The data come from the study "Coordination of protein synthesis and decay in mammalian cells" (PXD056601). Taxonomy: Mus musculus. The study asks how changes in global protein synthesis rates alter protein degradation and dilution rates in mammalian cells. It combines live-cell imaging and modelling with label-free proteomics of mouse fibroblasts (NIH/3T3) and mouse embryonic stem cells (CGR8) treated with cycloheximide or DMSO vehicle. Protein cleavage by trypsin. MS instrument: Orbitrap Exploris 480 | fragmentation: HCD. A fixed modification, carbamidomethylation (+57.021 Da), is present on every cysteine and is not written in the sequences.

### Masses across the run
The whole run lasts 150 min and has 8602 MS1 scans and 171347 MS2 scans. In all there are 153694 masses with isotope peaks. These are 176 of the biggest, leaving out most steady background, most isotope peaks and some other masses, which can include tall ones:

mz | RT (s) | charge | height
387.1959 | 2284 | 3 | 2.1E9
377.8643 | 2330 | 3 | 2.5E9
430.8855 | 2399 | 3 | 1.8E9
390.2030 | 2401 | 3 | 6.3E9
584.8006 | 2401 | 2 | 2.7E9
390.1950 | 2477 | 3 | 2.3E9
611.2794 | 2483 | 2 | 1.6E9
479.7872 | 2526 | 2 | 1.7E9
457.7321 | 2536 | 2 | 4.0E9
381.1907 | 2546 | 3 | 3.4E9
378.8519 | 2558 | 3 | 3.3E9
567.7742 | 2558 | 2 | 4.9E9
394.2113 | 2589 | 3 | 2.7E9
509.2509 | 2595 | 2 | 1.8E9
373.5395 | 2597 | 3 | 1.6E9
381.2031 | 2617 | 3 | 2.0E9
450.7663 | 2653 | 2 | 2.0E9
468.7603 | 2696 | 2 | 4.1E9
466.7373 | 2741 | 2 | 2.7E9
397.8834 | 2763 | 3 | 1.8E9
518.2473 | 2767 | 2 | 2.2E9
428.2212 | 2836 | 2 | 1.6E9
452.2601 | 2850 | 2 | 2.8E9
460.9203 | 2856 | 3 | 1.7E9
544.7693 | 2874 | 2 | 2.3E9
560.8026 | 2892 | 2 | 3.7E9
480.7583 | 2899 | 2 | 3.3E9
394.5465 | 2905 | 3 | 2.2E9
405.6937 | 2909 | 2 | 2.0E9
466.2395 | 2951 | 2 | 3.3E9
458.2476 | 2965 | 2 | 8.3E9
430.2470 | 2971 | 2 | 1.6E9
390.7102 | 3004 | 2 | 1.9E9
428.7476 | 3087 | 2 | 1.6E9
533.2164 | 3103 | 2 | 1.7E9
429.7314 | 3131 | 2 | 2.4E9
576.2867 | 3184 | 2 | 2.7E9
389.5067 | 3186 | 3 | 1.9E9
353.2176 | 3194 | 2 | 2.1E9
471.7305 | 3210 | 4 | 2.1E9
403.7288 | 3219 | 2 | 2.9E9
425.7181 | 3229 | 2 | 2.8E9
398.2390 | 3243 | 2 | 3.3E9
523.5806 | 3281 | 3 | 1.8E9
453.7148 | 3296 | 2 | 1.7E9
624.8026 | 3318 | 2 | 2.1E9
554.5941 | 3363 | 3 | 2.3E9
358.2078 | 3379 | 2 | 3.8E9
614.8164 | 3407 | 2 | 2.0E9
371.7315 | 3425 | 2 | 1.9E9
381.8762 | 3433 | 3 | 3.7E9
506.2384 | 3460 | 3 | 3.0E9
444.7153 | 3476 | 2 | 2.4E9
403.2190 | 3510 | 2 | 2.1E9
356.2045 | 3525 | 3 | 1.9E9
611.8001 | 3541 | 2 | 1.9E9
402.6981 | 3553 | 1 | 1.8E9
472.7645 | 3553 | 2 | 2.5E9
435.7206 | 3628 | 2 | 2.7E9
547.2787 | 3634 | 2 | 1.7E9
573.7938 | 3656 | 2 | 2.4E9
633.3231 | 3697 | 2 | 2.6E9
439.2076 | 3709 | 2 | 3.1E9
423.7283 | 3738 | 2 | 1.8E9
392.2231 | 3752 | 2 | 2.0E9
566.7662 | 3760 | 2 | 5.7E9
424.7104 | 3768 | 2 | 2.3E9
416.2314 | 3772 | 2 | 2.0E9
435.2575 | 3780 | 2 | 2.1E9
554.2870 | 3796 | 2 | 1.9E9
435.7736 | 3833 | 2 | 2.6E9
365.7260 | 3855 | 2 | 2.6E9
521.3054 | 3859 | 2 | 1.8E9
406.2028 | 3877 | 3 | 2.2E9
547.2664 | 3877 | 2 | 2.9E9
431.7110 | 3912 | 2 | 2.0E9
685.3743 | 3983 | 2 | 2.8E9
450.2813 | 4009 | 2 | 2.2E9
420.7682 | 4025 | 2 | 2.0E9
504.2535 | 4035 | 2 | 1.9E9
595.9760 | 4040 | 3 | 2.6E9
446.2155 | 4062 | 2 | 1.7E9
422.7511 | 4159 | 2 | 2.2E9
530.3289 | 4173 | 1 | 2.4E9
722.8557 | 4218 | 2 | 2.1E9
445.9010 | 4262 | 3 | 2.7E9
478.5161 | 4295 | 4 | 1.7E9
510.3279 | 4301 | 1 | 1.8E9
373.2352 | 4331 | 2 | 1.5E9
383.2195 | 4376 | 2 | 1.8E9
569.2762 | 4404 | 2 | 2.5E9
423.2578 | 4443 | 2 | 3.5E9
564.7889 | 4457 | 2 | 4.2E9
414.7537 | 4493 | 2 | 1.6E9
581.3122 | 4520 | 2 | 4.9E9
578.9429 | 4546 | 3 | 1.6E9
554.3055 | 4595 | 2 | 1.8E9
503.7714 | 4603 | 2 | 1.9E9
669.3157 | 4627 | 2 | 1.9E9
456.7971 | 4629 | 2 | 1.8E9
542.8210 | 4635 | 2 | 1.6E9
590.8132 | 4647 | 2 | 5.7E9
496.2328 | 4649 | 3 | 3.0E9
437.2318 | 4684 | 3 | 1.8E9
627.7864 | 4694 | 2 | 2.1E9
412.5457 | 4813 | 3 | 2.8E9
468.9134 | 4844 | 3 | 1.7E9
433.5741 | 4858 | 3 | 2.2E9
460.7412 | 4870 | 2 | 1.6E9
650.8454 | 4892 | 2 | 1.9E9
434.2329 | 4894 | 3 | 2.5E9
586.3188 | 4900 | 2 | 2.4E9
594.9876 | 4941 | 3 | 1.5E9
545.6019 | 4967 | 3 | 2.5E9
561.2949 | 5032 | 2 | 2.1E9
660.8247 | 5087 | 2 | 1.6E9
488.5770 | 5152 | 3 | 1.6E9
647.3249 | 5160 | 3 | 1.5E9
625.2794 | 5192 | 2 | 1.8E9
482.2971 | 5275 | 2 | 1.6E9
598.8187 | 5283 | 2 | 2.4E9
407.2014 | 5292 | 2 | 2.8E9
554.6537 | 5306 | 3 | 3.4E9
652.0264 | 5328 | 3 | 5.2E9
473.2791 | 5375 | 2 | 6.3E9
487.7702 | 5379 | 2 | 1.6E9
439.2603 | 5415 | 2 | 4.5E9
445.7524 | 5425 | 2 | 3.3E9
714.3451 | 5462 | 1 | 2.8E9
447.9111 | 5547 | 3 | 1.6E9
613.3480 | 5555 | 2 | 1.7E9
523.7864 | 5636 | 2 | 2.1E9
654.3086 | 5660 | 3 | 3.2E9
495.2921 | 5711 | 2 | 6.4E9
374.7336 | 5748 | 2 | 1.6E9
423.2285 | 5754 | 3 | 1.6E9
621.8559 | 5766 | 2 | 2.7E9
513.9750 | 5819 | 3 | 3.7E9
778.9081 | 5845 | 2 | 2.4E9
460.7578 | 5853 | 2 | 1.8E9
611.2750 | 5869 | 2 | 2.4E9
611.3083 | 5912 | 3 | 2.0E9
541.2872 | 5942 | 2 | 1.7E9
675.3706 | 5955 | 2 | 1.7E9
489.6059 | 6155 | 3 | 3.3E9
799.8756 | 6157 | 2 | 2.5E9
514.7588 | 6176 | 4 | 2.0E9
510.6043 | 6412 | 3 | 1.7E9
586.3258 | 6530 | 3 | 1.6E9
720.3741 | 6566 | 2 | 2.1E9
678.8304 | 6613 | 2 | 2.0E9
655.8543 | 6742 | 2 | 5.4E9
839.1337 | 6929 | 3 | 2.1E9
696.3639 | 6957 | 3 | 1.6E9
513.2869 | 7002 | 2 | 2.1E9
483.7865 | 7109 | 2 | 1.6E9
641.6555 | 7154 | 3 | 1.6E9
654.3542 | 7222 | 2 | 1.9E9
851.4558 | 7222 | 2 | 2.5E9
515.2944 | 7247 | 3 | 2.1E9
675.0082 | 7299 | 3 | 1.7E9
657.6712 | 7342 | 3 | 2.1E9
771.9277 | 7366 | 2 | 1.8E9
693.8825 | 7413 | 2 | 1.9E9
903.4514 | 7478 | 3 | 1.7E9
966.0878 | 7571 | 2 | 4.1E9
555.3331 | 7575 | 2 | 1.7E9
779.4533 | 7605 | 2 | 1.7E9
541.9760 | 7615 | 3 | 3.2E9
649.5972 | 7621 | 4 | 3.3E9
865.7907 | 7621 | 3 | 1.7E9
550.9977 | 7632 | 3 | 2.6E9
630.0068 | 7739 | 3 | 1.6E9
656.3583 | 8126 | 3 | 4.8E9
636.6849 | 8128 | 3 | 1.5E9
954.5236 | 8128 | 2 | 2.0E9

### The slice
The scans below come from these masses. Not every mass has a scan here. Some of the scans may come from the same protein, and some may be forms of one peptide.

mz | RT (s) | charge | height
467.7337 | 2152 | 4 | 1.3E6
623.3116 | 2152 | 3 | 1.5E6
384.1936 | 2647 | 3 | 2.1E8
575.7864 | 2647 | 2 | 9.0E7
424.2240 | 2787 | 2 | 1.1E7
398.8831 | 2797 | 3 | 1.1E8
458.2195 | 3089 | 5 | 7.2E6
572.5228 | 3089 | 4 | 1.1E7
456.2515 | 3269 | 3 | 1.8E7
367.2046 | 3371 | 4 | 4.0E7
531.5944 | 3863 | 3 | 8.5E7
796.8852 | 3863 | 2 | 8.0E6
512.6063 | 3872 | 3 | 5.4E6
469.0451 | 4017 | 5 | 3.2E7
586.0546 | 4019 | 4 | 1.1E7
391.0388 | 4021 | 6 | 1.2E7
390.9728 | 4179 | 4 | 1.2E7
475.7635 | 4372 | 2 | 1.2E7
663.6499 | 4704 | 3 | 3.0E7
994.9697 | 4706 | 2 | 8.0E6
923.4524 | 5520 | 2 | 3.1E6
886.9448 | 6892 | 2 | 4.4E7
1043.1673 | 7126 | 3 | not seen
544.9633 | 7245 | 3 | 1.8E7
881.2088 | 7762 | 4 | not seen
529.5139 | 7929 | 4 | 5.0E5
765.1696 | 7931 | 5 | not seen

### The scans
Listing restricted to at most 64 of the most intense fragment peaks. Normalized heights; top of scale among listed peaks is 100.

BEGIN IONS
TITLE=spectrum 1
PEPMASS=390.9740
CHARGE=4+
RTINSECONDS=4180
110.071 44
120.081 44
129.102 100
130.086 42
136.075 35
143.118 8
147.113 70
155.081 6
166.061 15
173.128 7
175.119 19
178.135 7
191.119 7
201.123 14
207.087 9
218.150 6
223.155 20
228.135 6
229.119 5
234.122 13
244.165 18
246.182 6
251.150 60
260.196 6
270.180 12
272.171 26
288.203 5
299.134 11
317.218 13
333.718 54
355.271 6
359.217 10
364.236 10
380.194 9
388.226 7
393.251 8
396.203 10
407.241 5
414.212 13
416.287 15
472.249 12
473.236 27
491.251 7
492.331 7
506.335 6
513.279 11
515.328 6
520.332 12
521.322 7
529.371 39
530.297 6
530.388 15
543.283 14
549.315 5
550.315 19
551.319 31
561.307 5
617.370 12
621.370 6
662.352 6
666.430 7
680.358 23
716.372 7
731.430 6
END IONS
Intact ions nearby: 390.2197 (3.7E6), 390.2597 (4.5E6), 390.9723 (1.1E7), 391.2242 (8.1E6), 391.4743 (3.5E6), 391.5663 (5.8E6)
Fragment assignments: imm H at 110.071, y1-H2O at 129.102, y1-NH3 at 130.086, y1 at 147.113, y2-NH3 at 201.123, y2 at 218.150, b3 at 355.271, int IEH at 380.194, b7^2 at 388.226, y5 at 473.236, b5 at 621.370
Sequence: IKIEHPGLSIGDT(-18.01)AK - speculative, 15%; or IKIEHPGLSIGD(-18.01)TAK - speculative, 15%; or IKIEHPGLS(-18.01)IGDTAK - speculative, 10%
The doubt is over which residue is modified.

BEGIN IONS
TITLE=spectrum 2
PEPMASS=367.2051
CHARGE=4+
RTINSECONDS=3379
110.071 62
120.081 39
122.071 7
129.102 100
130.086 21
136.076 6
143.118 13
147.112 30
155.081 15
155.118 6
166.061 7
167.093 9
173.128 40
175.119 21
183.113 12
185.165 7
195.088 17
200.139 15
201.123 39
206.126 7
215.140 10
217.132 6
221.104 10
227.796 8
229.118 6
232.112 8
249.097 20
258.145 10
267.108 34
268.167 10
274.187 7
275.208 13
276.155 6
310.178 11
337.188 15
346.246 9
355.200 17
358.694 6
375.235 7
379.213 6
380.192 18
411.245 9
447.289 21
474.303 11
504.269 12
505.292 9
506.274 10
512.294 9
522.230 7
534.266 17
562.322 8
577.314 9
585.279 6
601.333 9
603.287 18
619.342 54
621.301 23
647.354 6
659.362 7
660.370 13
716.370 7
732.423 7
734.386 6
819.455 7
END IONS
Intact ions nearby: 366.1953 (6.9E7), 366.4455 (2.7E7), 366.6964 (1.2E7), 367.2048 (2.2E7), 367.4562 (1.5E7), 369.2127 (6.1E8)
Fragment assignments: imm H at 110.071, y1-H2O at 129.102, y1-NH3 at 130.086, y1 at 147.112, a2 at 215.140, int GLS at 258.145, int PGL at 268.167, y2 at 275.208, y6^2 at 310.178, y3 at 346.246, int PGLS at 355.200, b7-H2O^2 at 358.694, b3 at 380.192, y4 at 447.289, a5 at 506.274, b5 at 534.266, y5 at 562.322, y6-H2O at 601.333, y6 at 619.342, b6 at 647.354, b7-H2O at 716.370, y7 at 732.423, b7 at 734.386, y8 at 819.455
Sequence: IEHPGLSIGDTAKK - firm, 99%

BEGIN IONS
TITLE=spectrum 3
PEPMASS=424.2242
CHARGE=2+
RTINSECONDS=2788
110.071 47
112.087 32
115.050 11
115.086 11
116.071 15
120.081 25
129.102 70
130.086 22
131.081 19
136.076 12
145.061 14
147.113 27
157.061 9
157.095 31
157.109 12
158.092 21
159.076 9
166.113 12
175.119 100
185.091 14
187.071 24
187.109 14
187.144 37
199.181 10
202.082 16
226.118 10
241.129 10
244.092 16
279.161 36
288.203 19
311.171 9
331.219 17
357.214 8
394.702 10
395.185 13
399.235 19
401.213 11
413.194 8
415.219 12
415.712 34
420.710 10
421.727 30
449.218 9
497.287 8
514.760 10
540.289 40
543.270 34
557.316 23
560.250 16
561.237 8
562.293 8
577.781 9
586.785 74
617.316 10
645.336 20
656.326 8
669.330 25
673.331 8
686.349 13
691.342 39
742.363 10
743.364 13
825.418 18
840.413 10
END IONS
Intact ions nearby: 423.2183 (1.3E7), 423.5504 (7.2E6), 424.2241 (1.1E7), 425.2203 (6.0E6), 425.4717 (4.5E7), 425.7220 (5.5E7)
Fragment assignments: -
Sequence: unknown

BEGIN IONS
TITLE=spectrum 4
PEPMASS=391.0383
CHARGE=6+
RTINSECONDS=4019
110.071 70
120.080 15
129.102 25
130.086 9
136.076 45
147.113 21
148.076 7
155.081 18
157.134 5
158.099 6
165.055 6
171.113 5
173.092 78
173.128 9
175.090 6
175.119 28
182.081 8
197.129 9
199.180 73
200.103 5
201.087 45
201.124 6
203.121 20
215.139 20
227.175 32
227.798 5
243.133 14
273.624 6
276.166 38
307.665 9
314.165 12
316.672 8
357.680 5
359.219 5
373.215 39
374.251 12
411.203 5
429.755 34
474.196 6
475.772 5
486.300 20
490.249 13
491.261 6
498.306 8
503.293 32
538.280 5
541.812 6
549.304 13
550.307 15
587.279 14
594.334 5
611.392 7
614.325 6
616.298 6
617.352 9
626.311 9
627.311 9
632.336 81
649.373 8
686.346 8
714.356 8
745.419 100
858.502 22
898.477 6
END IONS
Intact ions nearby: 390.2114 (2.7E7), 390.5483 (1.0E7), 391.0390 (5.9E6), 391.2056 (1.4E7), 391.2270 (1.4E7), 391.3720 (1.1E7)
Fragment assignments: imm H at 110.071, y1 at 175.119, a2 at 201.124, y2 at 276.166, y5^2 at 314.165, y6^2 at 357.680, b5 at 587.279, y5 at 627.311, y6 at 714.356, y8 at 898.477
Sequence: LDRDSLVHSSPHVALSHVDTR - good, 90%
Another precursor seems to contribute: AELLLEEAKR/3 at m/z 391.23, with b2 at 201.087, y3 at 374.251, y4 at 503.293, y5 at 632.336, y6 at 745.419, y7 at 858.502

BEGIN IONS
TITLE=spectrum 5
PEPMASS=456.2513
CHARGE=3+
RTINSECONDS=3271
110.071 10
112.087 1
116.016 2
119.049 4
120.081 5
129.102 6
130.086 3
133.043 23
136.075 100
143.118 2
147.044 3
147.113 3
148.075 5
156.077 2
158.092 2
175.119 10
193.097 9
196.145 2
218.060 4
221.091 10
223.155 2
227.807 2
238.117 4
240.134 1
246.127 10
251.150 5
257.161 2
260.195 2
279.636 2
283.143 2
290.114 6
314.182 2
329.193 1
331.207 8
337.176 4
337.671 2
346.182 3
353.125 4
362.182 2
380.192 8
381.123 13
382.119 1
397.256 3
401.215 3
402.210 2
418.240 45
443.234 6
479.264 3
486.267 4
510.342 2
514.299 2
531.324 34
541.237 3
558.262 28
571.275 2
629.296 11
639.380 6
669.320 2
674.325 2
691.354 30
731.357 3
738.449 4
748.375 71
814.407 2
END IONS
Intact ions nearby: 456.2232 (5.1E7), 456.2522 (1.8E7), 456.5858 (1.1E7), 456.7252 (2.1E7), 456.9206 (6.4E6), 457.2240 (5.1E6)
Fragment assignments: imm H at 110.071, imm R-NH3 at 112.087, y1-H2O at 129.102, y1-NH3 at 130.086, y1 at 147.113, y2 at 260.195, b5^2 at 279.636, b3 at 329.193, y3 at 397.256, b4 at 443.234, y4 at 510.342, b5-NH3 at 541.237, b5 at 558.262, b6 at 629.296, y5 at 639.380, y6 at 738.449
Sequence: RTANDAVELHIK - firm, 99%
Another precursor seems to contribute: YGCLSGVR/2 at m/z 456.22, with y1 at 175.119, b2 at 221.091, y3 at 331.207, b3 at 381.123, y4 at 418.240, y5 at 531.324, y6 at 691.354, y7 at 748.375

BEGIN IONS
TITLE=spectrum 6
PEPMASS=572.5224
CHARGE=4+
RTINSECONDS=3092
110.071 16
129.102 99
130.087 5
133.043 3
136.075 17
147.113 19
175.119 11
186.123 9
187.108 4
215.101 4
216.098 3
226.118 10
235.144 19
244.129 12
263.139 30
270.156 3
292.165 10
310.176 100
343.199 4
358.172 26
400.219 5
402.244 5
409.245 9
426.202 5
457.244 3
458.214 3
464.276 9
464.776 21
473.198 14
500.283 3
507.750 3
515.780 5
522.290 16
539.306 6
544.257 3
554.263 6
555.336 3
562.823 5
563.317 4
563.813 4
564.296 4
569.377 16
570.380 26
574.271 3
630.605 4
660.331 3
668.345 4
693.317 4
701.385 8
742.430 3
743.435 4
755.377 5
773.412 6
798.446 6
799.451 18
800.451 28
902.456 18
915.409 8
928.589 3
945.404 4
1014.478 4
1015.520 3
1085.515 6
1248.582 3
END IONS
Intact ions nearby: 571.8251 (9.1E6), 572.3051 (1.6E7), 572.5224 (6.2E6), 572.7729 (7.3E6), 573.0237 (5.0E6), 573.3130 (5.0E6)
Fragment assignments: imm H at 110.071, imm C(cam) at 133.043, imm Y at 136.075, y1 at 175.119, y4^2 at 270.156, y3 at 402.244, y7^2 at 458.214, y8^2 at 507.750, y4 at 539.306, y15^3 at 630.605, y5 at 668.345, y11^2 at 693.317, y6 at 755.377, y7 at 915.409, y15^2 at 945.404, y8 at 1014.478, y9 at 1085.515, y10 at 1248.582
Sequence: IGKVDCTQHYAVCSEHQVR - firm, 99%

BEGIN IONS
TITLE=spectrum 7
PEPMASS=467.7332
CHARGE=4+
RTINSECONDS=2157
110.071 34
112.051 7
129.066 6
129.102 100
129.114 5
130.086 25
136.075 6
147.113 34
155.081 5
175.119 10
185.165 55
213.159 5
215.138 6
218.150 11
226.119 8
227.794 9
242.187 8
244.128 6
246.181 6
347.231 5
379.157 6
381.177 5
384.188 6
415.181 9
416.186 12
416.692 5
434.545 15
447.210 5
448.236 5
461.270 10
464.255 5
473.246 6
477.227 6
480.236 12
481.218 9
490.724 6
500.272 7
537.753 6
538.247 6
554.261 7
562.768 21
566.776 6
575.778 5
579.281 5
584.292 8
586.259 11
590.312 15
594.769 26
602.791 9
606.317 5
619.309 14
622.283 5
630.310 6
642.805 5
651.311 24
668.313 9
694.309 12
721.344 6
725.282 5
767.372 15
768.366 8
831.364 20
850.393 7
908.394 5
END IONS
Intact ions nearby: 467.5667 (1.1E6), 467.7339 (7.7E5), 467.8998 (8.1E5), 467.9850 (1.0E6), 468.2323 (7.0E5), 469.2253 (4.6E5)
Fragment assignments: imm H at 110.071, y1-H2O at 129.102, y1-NH3 at 130.086, y1 at 147.113, b2 at 242.187, y2 at 246.181, y3 at 347.231, b11^3 at 384.188, y4 at 461.270, b4 at 500.272, b11-H2O^2 at 566.776, b11^2 at 575.778, y5 at 590.312
Sequence: IKEEPGQHSSGQENTVK - firm, 99%
Another precursor seems to contribute: VINDKHDDVM(+15.99)AK/3 at m/z 467.57, with b2 at 213.159, y2 at 218.150, y4 at 464.255, y5 at 579.281, y6 at 694.309, y7 at 831.364

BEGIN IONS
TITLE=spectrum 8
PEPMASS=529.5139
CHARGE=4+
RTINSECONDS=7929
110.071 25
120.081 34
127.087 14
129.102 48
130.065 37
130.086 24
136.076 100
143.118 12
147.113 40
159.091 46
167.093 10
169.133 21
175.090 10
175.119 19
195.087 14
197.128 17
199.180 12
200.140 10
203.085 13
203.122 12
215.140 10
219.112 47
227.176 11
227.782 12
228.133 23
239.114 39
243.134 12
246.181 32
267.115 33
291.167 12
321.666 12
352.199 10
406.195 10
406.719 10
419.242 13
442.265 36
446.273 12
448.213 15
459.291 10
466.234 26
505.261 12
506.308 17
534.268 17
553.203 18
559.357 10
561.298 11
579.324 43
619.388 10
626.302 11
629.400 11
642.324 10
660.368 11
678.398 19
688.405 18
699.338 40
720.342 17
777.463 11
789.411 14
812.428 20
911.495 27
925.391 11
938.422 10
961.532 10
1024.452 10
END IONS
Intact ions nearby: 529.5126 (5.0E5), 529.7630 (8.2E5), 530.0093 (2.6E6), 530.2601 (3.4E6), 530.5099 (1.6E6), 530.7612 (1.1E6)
Fragment assignments: imm H at 110.071, y1-H2O at 129.102, y1-NH3 at 130.086, y1 at 147.113, y2 at 246.181, b6^2 at 321.666, b8^2 at 406.719, b6 at 642.324, b7 at 699.338, b8 at 812.428
Sequence: RDIAADGLCHLHDPNSPVK - fair, 75%

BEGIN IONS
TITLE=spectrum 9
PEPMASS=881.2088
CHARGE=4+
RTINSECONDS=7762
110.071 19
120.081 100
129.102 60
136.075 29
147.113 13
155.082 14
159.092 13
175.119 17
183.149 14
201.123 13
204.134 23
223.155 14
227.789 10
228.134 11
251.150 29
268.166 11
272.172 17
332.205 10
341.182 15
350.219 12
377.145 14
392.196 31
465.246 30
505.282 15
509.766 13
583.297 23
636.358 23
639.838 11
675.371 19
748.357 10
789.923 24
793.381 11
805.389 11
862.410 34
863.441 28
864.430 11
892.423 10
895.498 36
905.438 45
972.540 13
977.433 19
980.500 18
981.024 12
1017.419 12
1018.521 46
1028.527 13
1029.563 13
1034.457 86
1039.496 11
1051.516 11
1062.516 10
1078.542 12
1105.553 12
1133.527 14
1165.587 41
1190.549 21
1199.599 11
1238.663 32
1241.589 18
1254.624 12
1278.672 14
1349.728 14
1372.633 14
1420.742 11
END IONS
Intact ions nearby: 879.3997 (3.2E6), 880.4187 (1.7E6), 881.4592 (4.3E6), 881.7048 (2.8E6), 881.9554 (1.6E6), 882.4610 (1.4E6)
Fragment assignments: imm H at 110.071, imm F at 120.081, y1-H2O at 129.102, y1 at 147.113, int PG at 155.082, int IS at 201.123, y2 at 204.134, a2 at 223.155, b2 at 251.150, int IPG at 268.166, b3-H2O at 332.205, b3 at 350.219, y4 at 392.196, b4 at 465.246, y5 at 505.282, b9^2 at 509.766, b10^2 at 583.297, b11^2 at 639.838, y7 at 748.357, y8 at 805.389, y9 at 862.410, b16^2 at 895.498, b8 at 905.438, b18^2 at 972.540, y10 at 977.433, y11-NH3 at 1017.419, b9 at 1018.521, y11 at 1034.457, y23-NH3^2 at 1078.542, y12 at 1133.527, b10 at 1165.587, y13 at 1190.549, b11 at 1278.672, b13 at 1420.742
Sequence: HLVDPIDDIFLAAQKIPGISSTGVGDGGNELGMGK - good, 90%

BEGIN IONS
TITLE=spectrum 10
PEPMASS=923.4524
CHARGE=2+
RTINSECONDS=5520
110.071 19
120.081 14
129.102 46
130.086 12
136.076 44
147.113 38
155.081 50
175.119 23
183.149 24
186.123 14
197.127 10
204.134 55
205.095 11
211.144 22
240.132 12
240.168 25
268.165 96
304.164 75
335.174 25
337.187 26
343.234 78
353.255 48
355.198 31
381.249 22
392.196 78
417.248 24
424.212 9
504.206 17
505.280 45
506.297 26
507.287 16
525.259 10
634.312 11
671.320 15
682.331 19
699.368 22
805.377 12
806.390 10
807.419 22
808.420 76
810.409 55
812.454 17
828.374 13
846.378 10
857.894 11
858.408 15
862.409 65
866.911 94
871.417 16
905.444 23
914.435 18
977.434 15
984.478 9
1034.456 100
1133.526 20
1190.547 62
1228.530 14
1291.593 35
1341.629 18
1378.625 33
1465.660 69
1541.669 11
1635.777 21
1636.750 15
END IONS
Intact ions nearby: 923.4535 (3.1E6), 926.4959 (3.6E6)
Against scan 9, the neutral mass is about 1675.92 Da lighter. Recurring here: that scan's y2, y4, y5, y9, y10, y11, y12 and y13.
Fragment assignments: y1-H2O at 129.102, y1-NH3 at 130.086, y1 at 147.113, int PG at 155.081, a2 at 183.149, y2-H2O at 186.123, y2 at 204.134, b2 at 211.144, a3 at 240.168, b3 at 268.165, y3 at 335.174, a4 at 353.255, int PGIS at 355.198, b4 at 381.249, y4 at 392.196, y5 at 505.280, b9 at 812.454, y9 at 862.409, y19^2 at 866.911, y10 at 977.434, y11 at 1034.456, y12 at 1133.526, y13 at 1190.547, y14 at 1291.593, b15 at 1341.629, y15 at 1378.625, y16 at 1465.660
Sequence: IPGISSTGVGDGGNELGMGK - firm, 99%

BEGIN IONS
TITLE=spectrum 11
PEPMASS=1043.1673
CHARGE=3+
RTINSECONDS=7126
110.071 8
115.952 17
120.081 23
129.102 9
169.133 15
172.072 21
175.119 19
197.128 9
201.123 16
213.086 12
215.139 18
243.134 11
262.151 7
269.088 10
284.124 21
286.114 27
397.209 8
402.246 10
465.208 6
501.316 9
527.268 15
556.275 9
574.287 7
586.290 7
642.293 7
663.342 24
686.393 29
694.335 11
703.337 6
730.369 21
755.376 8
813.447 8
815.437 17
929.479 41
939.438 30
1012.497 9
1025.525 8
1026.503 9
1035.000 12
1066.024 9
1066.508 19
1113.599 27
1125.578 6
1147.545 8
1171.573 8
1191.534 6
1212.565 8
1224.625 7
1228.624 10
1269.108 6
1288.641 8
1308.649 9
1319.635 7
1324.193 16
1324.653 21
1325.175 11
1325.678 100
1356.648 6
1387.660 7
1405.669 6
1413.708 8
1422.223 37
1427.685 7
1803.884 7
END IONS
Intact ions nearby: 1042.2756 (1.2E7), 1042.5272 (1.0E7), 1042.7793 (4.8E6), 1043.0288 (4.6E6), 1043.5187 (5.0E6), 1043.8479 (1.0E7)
Fragment assignments: imm H at 110.071, imm F at 120.081, y1 at 175.119, a2 at 215.139, b2 at 243.134, y4 at 527.268, b5-H2O at 574.287, y5 at 642.293, y6 at 755.376, y16^2 at 939.438, y8 at 1012.497, y9 at 1125.578, y20^2 at 1147.545, y11 at 1356.648, y12 at 1427.685
Sequence: EIFTTLEYGPVPESHACALAWLDTHNR - good, 90%

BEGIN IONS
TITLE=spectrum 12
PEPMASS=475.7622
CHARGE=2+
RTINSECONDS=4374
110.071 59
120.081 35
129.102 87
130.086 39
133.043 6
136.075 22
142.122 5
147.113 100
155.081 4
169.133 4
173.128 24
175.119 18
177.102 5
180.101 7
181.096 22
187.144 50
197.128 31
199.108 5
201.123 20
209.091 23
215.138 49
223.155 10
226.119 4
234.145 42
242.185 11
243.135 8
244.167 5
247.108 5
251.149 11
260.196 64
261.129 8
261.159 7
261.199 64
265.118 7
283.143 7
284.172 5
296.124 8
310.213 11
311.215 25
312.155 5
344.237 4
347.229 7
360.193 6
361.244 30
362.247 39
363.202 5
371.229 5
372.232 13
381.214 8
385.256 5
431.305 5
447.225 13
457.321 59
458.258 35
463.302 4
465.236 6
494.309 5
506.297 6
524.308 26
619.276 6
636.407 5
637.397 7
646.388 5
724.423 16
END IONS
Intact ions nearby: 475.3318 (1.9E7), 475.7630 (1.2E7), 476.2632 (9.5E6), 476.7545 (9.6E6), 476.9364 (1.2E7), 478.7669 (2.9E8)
Fragment assignments: y1-H2O at 129.102, y1-NH3 at 130.086, imm Y at 136.075, y1 at 147.113, a2 at 199.108, b2-H2O at 209.091, y2-H2O at 242.185, y2 at 260.196, b3-H2O at 296.124, y3 at 361.244, int SLYT at 465.236, y4-H2O at 506.297, y4 at 524.308, y5 at 637.397, y6 at 724.423
Sequence: EPSLYTIK - firm, 99%

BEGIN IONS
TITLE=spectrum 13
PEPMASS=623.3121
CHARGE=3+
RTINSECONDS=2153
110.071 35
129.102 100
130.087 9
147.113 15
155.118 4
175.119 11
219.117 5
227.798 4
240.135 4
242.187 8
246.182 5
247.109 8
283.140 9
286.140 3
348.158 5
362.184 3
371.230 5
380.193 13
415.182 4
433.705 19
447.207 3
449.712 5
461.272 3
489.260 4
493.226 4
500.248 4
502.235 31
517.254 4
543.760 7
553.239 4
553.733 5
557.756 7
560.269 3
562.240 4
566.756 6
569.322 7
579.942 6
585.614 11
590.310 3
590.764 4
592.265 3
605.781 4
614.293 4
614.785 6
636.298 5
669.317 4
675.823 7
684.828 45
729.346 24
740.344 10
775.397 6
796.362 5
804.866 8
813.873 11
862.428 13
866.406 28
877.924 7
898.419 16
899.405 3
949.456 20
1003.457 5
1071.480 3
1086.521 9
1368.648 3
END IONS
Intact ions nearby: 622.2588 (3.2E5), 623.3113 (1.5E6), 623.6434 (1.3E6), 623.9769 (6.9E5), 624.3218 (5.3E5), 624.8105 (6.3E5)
Same neutral mass as scan 7, at another charge and at about the same time. Recurring here: that scan's b2, y1, y2, y4 and y5.
Fragment assignments: imm H at 110.071, y1-H2O at 129.102, y1-NH3 at 130.087, y1 at 147.113, b2 at 242.187, y2 at 246.182, int PGQ at 283.140, b3 at 371.230, y4 at 461.272, y10^2 at 543.760, y16^3 at 585.614, y5 at 590.310, y12^2 at 636.298, y13-H2O^2 at 675.823, y13^2 at 684.828, y14-H2O^2 at 740.344, y7 at 775.397, y15-H2O^2 at 804.866, y15^2 at 813.873, y8 at 862.428, y16^2 at 877.924, y9 at 949.456, y10 at 1086.521, y13 at 1368.648
Sequence: IKEEPGQHSSGQENTVK - firm, 99%

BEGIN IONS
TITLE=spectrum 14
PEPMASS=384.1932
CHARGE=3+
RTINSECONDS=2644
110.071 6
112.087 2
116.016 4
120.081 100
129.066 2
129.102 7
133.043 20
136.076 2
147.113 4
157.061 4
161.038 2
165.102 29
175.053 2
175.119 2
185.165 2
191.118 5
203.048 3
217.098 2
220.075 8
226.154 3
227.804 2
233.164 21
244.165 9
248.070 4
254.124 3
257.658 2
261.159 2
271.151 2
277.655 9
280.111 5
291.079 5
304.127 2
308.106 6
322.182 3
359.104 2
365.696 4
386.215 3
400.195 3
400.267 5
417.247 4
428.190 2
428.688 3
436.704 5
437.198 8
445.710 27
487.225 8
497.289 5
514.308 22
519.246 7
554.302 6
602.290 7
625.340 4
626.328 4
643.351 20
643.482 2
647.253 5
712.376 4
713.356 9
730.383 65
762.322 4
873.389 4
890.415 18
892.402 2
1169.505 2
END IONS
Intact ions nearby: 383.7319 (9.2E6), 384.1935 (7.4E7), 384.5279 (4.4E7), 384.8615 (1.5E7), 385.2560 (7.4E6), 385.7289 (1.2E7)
Fragment assignments: imm R-NH3 at 112.087, imm F at 120.081, y1-H2O at 129.102, imm C(cam) at 133.043, y1 at 147.113, int CS-CO at 220.075, y2-H2O at 226.154, a2 at 233.164, y2 at 244.165, int CS at 248.070, y4^2 at 257.658, b2 at 261.159, int NR at 271.151, int FC-CO at 280.111, int FC at 308.106, y5^2 at 322.182, y6^2 at 365.696, int ENR at 400.195, y3 at 400.267, y7-H2O^2 at 436.704, y7-NH3^2 at 437.198, y7^2 at 445.710, int SENR at 487.225, y4 at 514.308, y8^2 at 519.246, y5-H2O at 625.340, y5-NH3 at 626.328, y5 at 643.351, y6-H2O at 712.376, y6-NH3 at 713.356, y6 at 730.383, y7-NH3 at 873.389, y7 at 890.415
Sequence: LFCSENRPK - firm, 99%

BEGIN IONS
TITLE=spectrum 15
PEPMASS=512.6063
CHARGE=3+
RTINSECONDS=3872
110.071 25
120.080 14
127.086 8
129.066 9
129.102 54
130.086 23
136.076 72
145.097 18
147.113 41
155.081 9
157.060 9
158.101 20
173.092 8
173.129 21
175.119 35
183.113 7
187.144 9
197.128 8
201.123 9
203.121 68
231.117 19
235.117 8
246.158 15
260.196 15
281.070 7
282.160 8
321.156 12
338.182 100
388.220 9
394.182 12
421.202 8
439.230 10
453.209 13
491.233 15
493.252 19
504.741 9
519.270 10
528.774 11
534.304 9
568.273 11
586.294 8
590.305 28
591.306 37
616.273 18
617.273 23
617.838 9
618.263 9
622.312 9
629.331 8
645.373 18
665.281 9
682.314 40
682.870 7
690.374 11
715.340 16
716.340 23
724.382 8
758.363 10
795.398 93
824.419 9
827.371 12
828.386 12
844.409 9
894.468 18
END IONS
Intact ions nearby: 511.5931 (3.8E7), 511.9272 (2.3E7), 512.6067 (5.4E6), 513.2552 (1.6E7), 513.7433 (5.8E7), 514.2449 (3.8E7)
Fragment assignments: y1-H2O at 129.102, y1-NH3 at 130.086, imm Y at 136.076, a2 at 145.097, y1 at 147.113, b2-H2O at 155.081, b2 at 173.092, y2 at 260.196, b5 at 586.294, y10^2 at 617.838, b6 at 715.340
Sequence: ATEQREPSLYTIK - firm, 99%
Another precursor seems to contribute: VPHNAAVQVYDYR/3 at m/z 511.26, with y1 at 175.119, b2 at 197.128, y2 at 338.182, y3 at 453.209, b5 at 519.270, b6 at 590.305, y4 at 616.273

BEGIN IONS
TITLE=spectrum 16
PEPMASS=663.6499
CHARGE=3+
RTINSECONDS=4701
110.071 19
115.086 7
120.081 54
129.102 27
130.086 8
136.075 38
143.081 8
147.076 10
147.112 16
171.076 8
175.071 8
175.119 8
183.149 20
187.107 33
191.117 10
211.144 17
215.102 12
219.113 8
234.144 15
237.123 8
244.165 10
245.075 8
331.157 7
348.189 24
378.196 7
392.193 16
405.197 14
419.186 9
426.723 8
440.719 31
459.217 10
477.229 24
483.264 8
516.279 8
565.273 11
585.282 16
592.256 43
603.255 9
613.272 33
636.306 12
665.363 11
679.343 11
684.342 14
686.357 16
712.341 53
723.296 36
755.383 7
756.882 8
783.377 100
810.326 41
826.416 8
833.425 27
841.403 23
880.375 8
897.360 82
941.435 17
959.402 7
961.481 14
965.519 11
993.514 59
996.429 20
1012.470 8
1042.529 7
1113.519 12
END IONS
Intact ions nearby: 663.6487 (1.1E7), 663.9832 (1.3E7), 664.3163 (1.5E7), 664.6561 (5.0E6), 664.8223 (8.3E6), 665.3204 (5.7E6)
Fragment assignments: imm H at 110.071, imm F at 120.081, y1-H2O at 129.102, y1-NH3 at 130.086, int SS-CO at 147.076, y1 at 147.112, int SS at 175.071, int PL-CO at 183.149, int VS at 187.107, a2 at 191.117, int PL at 211.144, b2 at 219.113, y2 at 234.144, int DE at 245.075, y3-NH3 at 331.157, y3 at 348.189, b7^2 at 392.193, b8^2 at 440.719, y4-H2O at 459.217, y4 at 477.229, a5 at 585.282, y5 at 592.256, b5 at 613.272, a6 at 684.342, b6 at 712.341, y6 at 723.296, a7 at 755.383, b7 at 783.377, y7 at 810.326, y8 at 897.360, a9 at 965.519, b9 at 993.514, y9 at 996.429
Sequence: FAQEHVAPLVSSMDENSK - firm, 99%

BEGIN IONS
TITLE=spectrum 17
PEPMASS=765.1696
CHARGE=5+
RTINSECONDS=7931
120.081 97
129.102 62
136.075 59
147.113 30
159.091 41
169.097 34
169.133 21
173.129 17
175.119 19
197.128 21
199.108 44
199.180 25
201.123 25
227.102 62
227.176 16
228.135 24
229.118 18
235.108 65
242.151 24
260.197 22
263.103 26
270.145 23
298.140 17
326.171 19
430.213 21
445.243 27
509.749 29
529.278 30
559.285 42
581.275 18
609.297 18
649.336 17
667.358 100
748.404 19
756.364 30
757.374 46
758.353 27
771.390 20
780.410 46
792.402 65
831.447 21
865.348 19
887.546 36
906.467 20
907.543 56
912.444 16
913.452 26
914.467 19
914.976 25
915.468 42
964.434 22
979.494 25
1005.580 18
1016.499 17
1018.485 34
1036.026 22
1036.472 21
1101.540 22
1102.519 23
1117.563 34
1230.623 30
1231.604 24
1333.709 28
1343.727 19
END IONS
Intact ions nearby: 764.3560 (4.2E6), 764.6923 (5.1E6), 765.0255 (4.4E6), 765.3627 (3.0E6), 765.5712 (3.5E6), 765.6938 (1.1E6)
Fragment assignments: imm F at 120.081, y1-H2O at 129.102, y1 at 147.113, imm W at 159.091, a2 at 235.108, y2 at 260.197, b2 at 263.103, int PAT at 270.145, int EPA at 298.140, y12^3 at 445.243, y12^2 at 667.358, y14-H2O^2 at 771.390, y14^2 at 780.410, y17-NH3^2 at 906.467, y8 at 907.543, y17^2 at 914.976, y18^2 at 979.494, y12 at 1333.709
Sequence: DFETLENWMLQTLNEEPATPEPEAEPPRAPELK - good, 90%

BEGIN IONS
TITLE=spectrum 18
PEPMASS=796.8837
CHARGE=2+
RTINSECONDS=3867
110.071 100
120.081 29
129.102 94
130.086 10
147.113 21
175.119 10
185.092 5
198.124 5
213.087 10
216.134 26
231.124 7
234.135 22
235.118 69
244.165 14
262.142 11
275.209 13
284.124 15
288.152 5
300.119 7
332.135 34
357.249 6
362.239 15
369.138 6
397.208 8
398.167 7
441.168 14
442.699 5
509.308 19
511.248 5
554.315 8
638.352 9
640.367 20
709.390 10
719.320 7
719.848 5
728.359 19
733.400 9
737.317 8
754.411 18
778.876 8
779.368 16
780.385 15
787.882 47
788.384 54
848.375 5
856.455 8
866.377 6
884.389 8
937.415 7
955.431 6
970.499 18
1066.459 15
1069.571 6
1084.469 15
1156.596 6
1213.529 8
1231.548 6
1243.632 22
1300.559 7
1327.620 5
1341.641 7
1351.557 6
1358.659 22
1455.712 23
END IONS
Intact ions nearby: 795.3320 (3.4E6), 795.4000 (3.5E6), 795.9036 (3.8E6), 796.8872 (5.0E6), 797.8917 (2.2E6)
Fragment assignments: imm H at 110.071, imm F at 120.081, y1-H2O at 129.102, y1-NH3 at 130.086, y1 at 147.113, int PD-CO at 185.092, int SK-H2O at 198.124, int PD at 213.087, int SK at 216.134, b2 at 235.118, y2 at 275.209, int PDS at 300.119, b3-H2O at 332.135, y3 at 362.239, b8^2 at 442.699, y4 at 509.308, y5 at 638.352, y6 at 709.390, y13-NH3^2 at 719.848, y13^2 at 728.359, b7 at 737.317, precursor-H2O^2 at 787.882, precursor-H2O^2 M+1 at 788.384, y7 at 856.455, b8-H2O at 866.377, b8 at 884.389, b9-H2O at 937.415, b9 at 955.431, y8 at 970.499, b10-H2O at 1066.459, y9 at 1069.571, b10 at 1084.469, y10 at 1156.596, b11-H2O at 1213.529, b11 at 1231.548, y11 at 1243.632, b12-H2O at 1300.559, y12-NH3 at 1341.641, y12 at 1358.659, y13 at 1455.712
Sequence: HPDSSVNFAEFSKK - good, 90%

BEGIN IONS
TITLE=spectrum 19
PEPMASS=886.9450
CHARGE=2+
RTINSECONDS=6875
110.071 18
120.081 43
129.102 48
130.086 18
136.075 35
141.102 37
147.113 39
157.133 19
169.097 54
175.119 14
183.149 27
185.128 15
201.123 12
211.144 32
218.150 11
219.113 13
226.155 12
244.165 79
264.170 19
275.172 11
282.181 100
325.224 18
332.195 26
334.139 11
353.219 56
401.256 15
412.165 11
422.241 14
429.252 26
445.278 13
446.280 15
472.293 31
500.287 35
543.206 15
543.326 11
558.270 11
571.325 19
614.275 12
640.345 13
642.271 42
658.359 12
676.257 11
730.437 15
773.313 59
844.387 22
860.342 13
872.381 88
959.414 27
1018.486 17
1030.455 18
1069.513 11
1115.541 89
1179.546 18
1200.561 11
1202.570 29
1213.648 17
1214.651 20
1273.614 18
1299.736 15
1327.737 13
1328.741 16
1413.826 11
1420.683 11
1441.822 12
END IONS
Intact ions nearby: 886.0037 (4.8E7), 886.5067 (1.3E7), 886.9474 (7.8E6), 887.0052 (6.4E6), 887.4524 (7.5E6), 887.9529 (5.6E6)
Fragment assignments: imm F at 120.081, y1-H2O at 129.102, y1-NH3 at 130.086, a2 at 141.102, y1 at 147.113, int LA-CO at 157.133, b2 at 169.097, int PL-CO at 183.149, int LA at 185.128, int PL at 211.144, int AF at 219.113, y2-H2O at 226.155, y2 at 244.165, b3-H2O at 264.170, b3 at 282.181, y3-H2O at 325.224, int LAF at 332.195, b4 at 353.219, int PPGC at 412.165, int PLAF at 429.252, a5 at 472.293, b5 at 500.287, int PPGCM at 543.206, a6 at 543.326, y10^2 at 558.270, b6 at 571.325, b7-H2O at 640.345, int PPGCMV at 642.271, b7 at 658.359, int PGCMVM at 676.257, y9 at 1018.486, b11 at 1069.513, y10 at 1115.541, b12 at 1200.561, y11 at 1202.570, y12 at 1273.614, y13 at 1420.683
Sequence: APLAFASPPGCMVMVPK - firm, 99%

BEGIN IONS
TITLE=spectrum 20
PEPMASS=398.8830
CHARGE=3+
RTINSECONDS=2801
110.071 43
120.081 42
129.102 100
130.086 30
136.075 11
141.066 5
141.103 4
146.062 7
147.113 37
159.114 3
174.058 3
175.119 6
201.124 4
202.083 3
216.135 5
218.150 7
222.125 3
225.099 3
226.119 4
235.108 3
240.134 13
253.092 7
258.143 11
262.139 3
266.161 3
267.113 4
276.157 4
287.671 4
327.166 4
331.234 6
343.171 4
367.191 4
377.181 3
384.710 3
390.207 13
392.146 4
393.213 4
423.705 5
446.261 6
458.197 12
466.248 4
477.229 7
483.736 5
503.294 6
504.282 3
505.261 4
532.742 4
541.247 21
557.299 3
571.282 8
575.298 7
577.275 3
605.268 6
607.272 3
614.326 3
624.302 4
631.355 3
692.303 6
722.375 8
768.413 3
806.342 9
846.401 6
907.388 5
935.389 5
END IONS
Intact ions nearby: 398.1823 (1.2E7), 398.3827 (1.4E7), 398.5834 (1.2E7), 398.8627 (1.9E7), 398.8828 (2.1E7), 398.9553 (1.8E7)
Fragment assignments: imm F at 120.081, y1-H2O at 129.102, y1-NH3 at 130.086, y1 at 147.113, y2-NH3 at 201.124, y2 at 218.150, b2-H2O at 240.134, b2 at 258.143, b3-H2O at 327.166, y3 at 331.234, int FED at 392.146, precursor-NH3^3 at 393.213, b7-H2O^2 at 423.705, y4 at 446.261, y5-H2O at 557.299, y5 at 575.298, y6 at 722.375, b7-H2O at 846.401
Sequence: EKSKFEDLAK - firm, 99%

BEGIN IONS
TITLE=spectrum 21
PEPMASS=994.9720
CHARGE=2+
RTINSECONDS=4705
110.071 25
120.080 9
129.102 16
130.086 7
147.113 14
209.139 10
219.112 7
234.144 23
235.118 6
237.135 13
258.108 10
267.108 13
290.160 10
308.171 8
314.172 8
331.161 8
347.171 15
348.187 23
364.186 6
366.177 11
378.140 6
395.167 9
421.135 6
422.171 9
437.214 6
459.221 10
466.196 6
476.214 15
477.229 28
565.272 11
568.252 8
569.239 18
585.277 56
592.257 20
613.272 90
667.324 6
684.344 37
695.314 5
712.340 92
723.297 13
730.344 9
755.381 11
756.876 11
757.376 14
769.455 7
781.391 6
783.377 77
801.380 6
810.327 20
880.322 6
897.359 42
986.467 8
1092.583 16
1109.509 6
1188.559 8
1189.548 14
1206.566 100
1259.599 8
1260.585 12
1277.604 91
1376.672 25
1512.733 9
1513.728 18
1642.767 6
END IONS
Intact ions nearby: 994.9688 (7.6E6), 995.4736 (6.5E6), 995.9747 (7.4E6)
The same neutral mass as scan 16, in a different charge state and at about the same time. Recurring here: scan 16's y1, y2, y3, y4, y5, y6, y7 and y8.
Fragment assignments: imm H at 110.071, imm F at 120.080, y1-H2O at 129.102, y1-NH3 at 130.086, y1 at 147.113, int HV-CO at 209.139, b2 at 219.112, y2 at 234.144, int HV at 237.135, int QE at 258.108, int EH at 267.108, int HVA at 308.171, y3-NH3 at 331.161, b3 at 347.171, y3 at 348.187, int EHV at 366.177, int QEH at 395.167, int SSMD at 421.135, int EHVA at 437.214, y4-H2O at 459.221, b4 at 476.214, y4 at 477.229, a5 at 585.277, y5 at 592.257, b5 at 613.272, a6 at 684.344, b6-NH3 at 695.314, b6 at 712.340, y6 at 723.297, a7 at 755.381, b7 at 783.377, y7 at 810.327, y8 at 897.359, precursor-NH3^2 at 986.467, b10 at 1092.583, y10 at 1109.509, y11-H2O at 1188.559, y11-NH3 at 1189.548, y11 at 1206.566, y12-H2O at 1259.599, y12-NH3 at 1260.585, y12 at 1277.604, y13 at 1376.672, y14 at 1513.728, y15 at 1642.767
Sequence: FAQEHVAPLVSSMDENSK - firm, 99%

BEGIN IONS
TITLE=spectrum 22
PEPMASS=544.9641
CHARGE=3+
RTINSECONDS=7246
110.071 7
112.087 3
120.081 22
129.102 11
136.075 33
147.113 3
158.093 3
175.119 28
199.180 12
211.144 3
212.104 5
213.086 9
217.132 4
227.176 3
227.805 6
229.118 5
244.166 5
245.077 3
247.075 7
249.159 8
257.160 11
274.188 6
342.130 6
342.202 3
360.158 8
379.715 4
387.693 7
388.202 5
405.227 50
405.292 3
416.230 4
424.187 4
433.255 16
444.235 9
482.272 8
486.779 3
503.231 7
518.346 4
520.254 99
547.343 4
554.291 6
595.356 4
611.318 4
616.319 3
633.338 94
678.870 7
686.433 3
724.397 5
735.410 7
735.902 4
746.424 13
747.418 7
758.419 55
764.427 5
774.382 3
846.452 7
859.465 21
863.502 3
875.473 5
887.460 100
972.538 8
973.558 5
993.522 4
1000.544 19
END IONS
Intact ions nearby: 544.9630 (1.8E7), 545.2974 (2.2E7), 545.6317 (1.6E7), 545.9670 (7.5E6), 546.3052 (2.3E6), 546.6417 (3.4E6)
Fragment assignments: imm R-NH3 at 112.087, imm Y at 136.075, y1-NH3 at 158.093, y1 at 175.119, int II-CO at 199.180, int IP at 211.144, int PD at 213.086, b3^2 at 217.132, int II at 227.176, int ID at 229.118, int DE at 245.077, int DM at 247.075, a2 at 249.159, y2-NH3 at 257.160, y2 at 274.188, int PDE at 342.130, int IID at 342.202, int IDM at 360.158, b6^2 at 379.715, y3-NH3 at 388.202, y3 at 405.227, b3-NH3 at 416.230, b3 at 433.255, b7^2 at 444.235, int RIPD at 482.272, y4-NH3 at 503.231, y4 at 520.254, y5-NH3 at 616.319, y5 at 633.338, y11^2 at 678.870, y12^2 at 735.410, y6 at 746.424, b6 at 758.419, a7 at 859.465, y7 at 875.473, b7 at 887.460, b8 at 1000.544
Sequence: YLRIPDEIIDMVR - firm, 99%

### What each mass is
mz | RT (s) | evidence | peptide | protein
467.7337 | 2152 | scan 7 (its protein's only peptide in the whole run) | IKEEPGQHSSGQENTVK | Rlf (rests on one peptide)
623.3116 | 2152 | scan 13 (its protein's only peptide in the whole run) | IKEEPGQHSSGQENTVK | Rlf (rests on one peptide)
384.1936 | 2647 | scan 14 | LFCSENRPK | Hmgb2
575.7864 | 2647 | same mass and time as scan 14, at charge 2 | LFCSENRPK | Hmgb2
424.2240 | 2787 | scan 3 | unknown | -
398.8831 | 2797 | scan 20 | EKSKFEDLAK | Hmgb2
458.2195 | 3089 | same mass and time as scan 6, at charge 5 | IGKVDCTQHYAVCSEHQVR | Txndc5
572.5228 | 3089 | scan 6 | IGKVDCTQHYAVCSEHQVR | Txndc5
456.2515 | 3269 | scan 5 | RTANDAVELHIK | Ptgfrn
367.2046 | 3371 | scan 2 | IEHPGLSIGDTAKK | Hmgb2
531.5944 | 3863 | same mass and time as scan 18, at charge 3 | HPDSSVNFAEFSKK | Hmgb2
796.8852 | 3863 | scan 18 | HPDSSVNFAEFSKK | Hmgb2
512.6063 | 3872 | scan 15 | ATEQREPSLYTIK | Copz2
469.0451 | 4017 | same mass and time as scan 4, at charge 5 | LDRDSLVHSSPHVALSHVDTR | Ptgfrn
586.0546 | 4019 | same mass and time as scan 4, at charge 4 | LDRDSLVHSSPHVALSHVDTR | Ptgfrn
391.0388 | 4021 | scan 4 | LDRDSLVHSSPHVALSHVDTR | Ptgfrn
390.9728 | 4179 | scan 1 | IKIEHPGLSIGDT(-18.01)AK (only a guess) | Hmgb2, if the peptide is right
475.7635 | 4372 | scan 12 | EPSLYTIK | Copz2
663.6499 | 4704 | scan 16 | FAQEHVAPLVSSMDENSK | Acadsb
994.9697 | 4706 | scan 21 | FAQEHVAPLVSSMDENSK | Acadsb
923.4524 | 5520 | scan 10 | IPGISSTGVGDGGNELGMGK | Dglucy
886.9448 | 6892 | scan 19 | APLAFASPPGCMVMVPK | Dglucy
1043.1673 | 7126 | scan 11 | EIFTTLEYGPVPESHACALAWLDTHNR | Aldh16a1
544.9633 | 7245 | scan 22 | YLRIPDEIIDMVR | Lsm4
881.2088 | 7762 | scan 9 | HLVDPIDDIFLAAQKIPGISSTGVGDGGNELGMGK | Dglucy
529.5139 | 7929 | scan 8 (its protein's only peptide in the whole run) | RDIAADGLCHLHDPNSPVK (uncertain) | Alkbh1, if the peptide is right (rests on one peptide)
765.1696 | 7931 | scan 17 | DFETLENWMLQTLNEEPATPEPEAEPPRAPELK | Txndc5

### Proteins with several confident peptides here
- Scans 2, 14, 18 and 20: 4 peptides of High mobility group protein B2 (Hmgb2, P30681). These scans cover residues 31-44, 56-65, 104-112 and 115-128 of its 210 residues. Scan 1 may belong here too.
- Scans 4 and 5: 2 peptides of Prostaglandin F2 receptor negative regulator (Ptgfrn, Q9WV91). These scans cover residues 96-107 and 334-354 of its 879 residues.
- Scans 6 and 17: 2 peptides of Thioredoxin domain-containing protein 5 (Txndc5, Q91W90). These scans cover residues 142-174 and 228-246 of its 417 residues.
- Scans 9, 10 and 19: 3 peptides of D-glutamate cyclase, mitochondrial (Dglucy, Q8BH86). These scans cover residues 242-258 and 456-490 of its 617 residues.
- Scans 12 and 15: 2 peptides of Coatomer subunit zeta-2 (Copz2, Q9JHH9). These scans cover residues 30-42 of its 205 residues.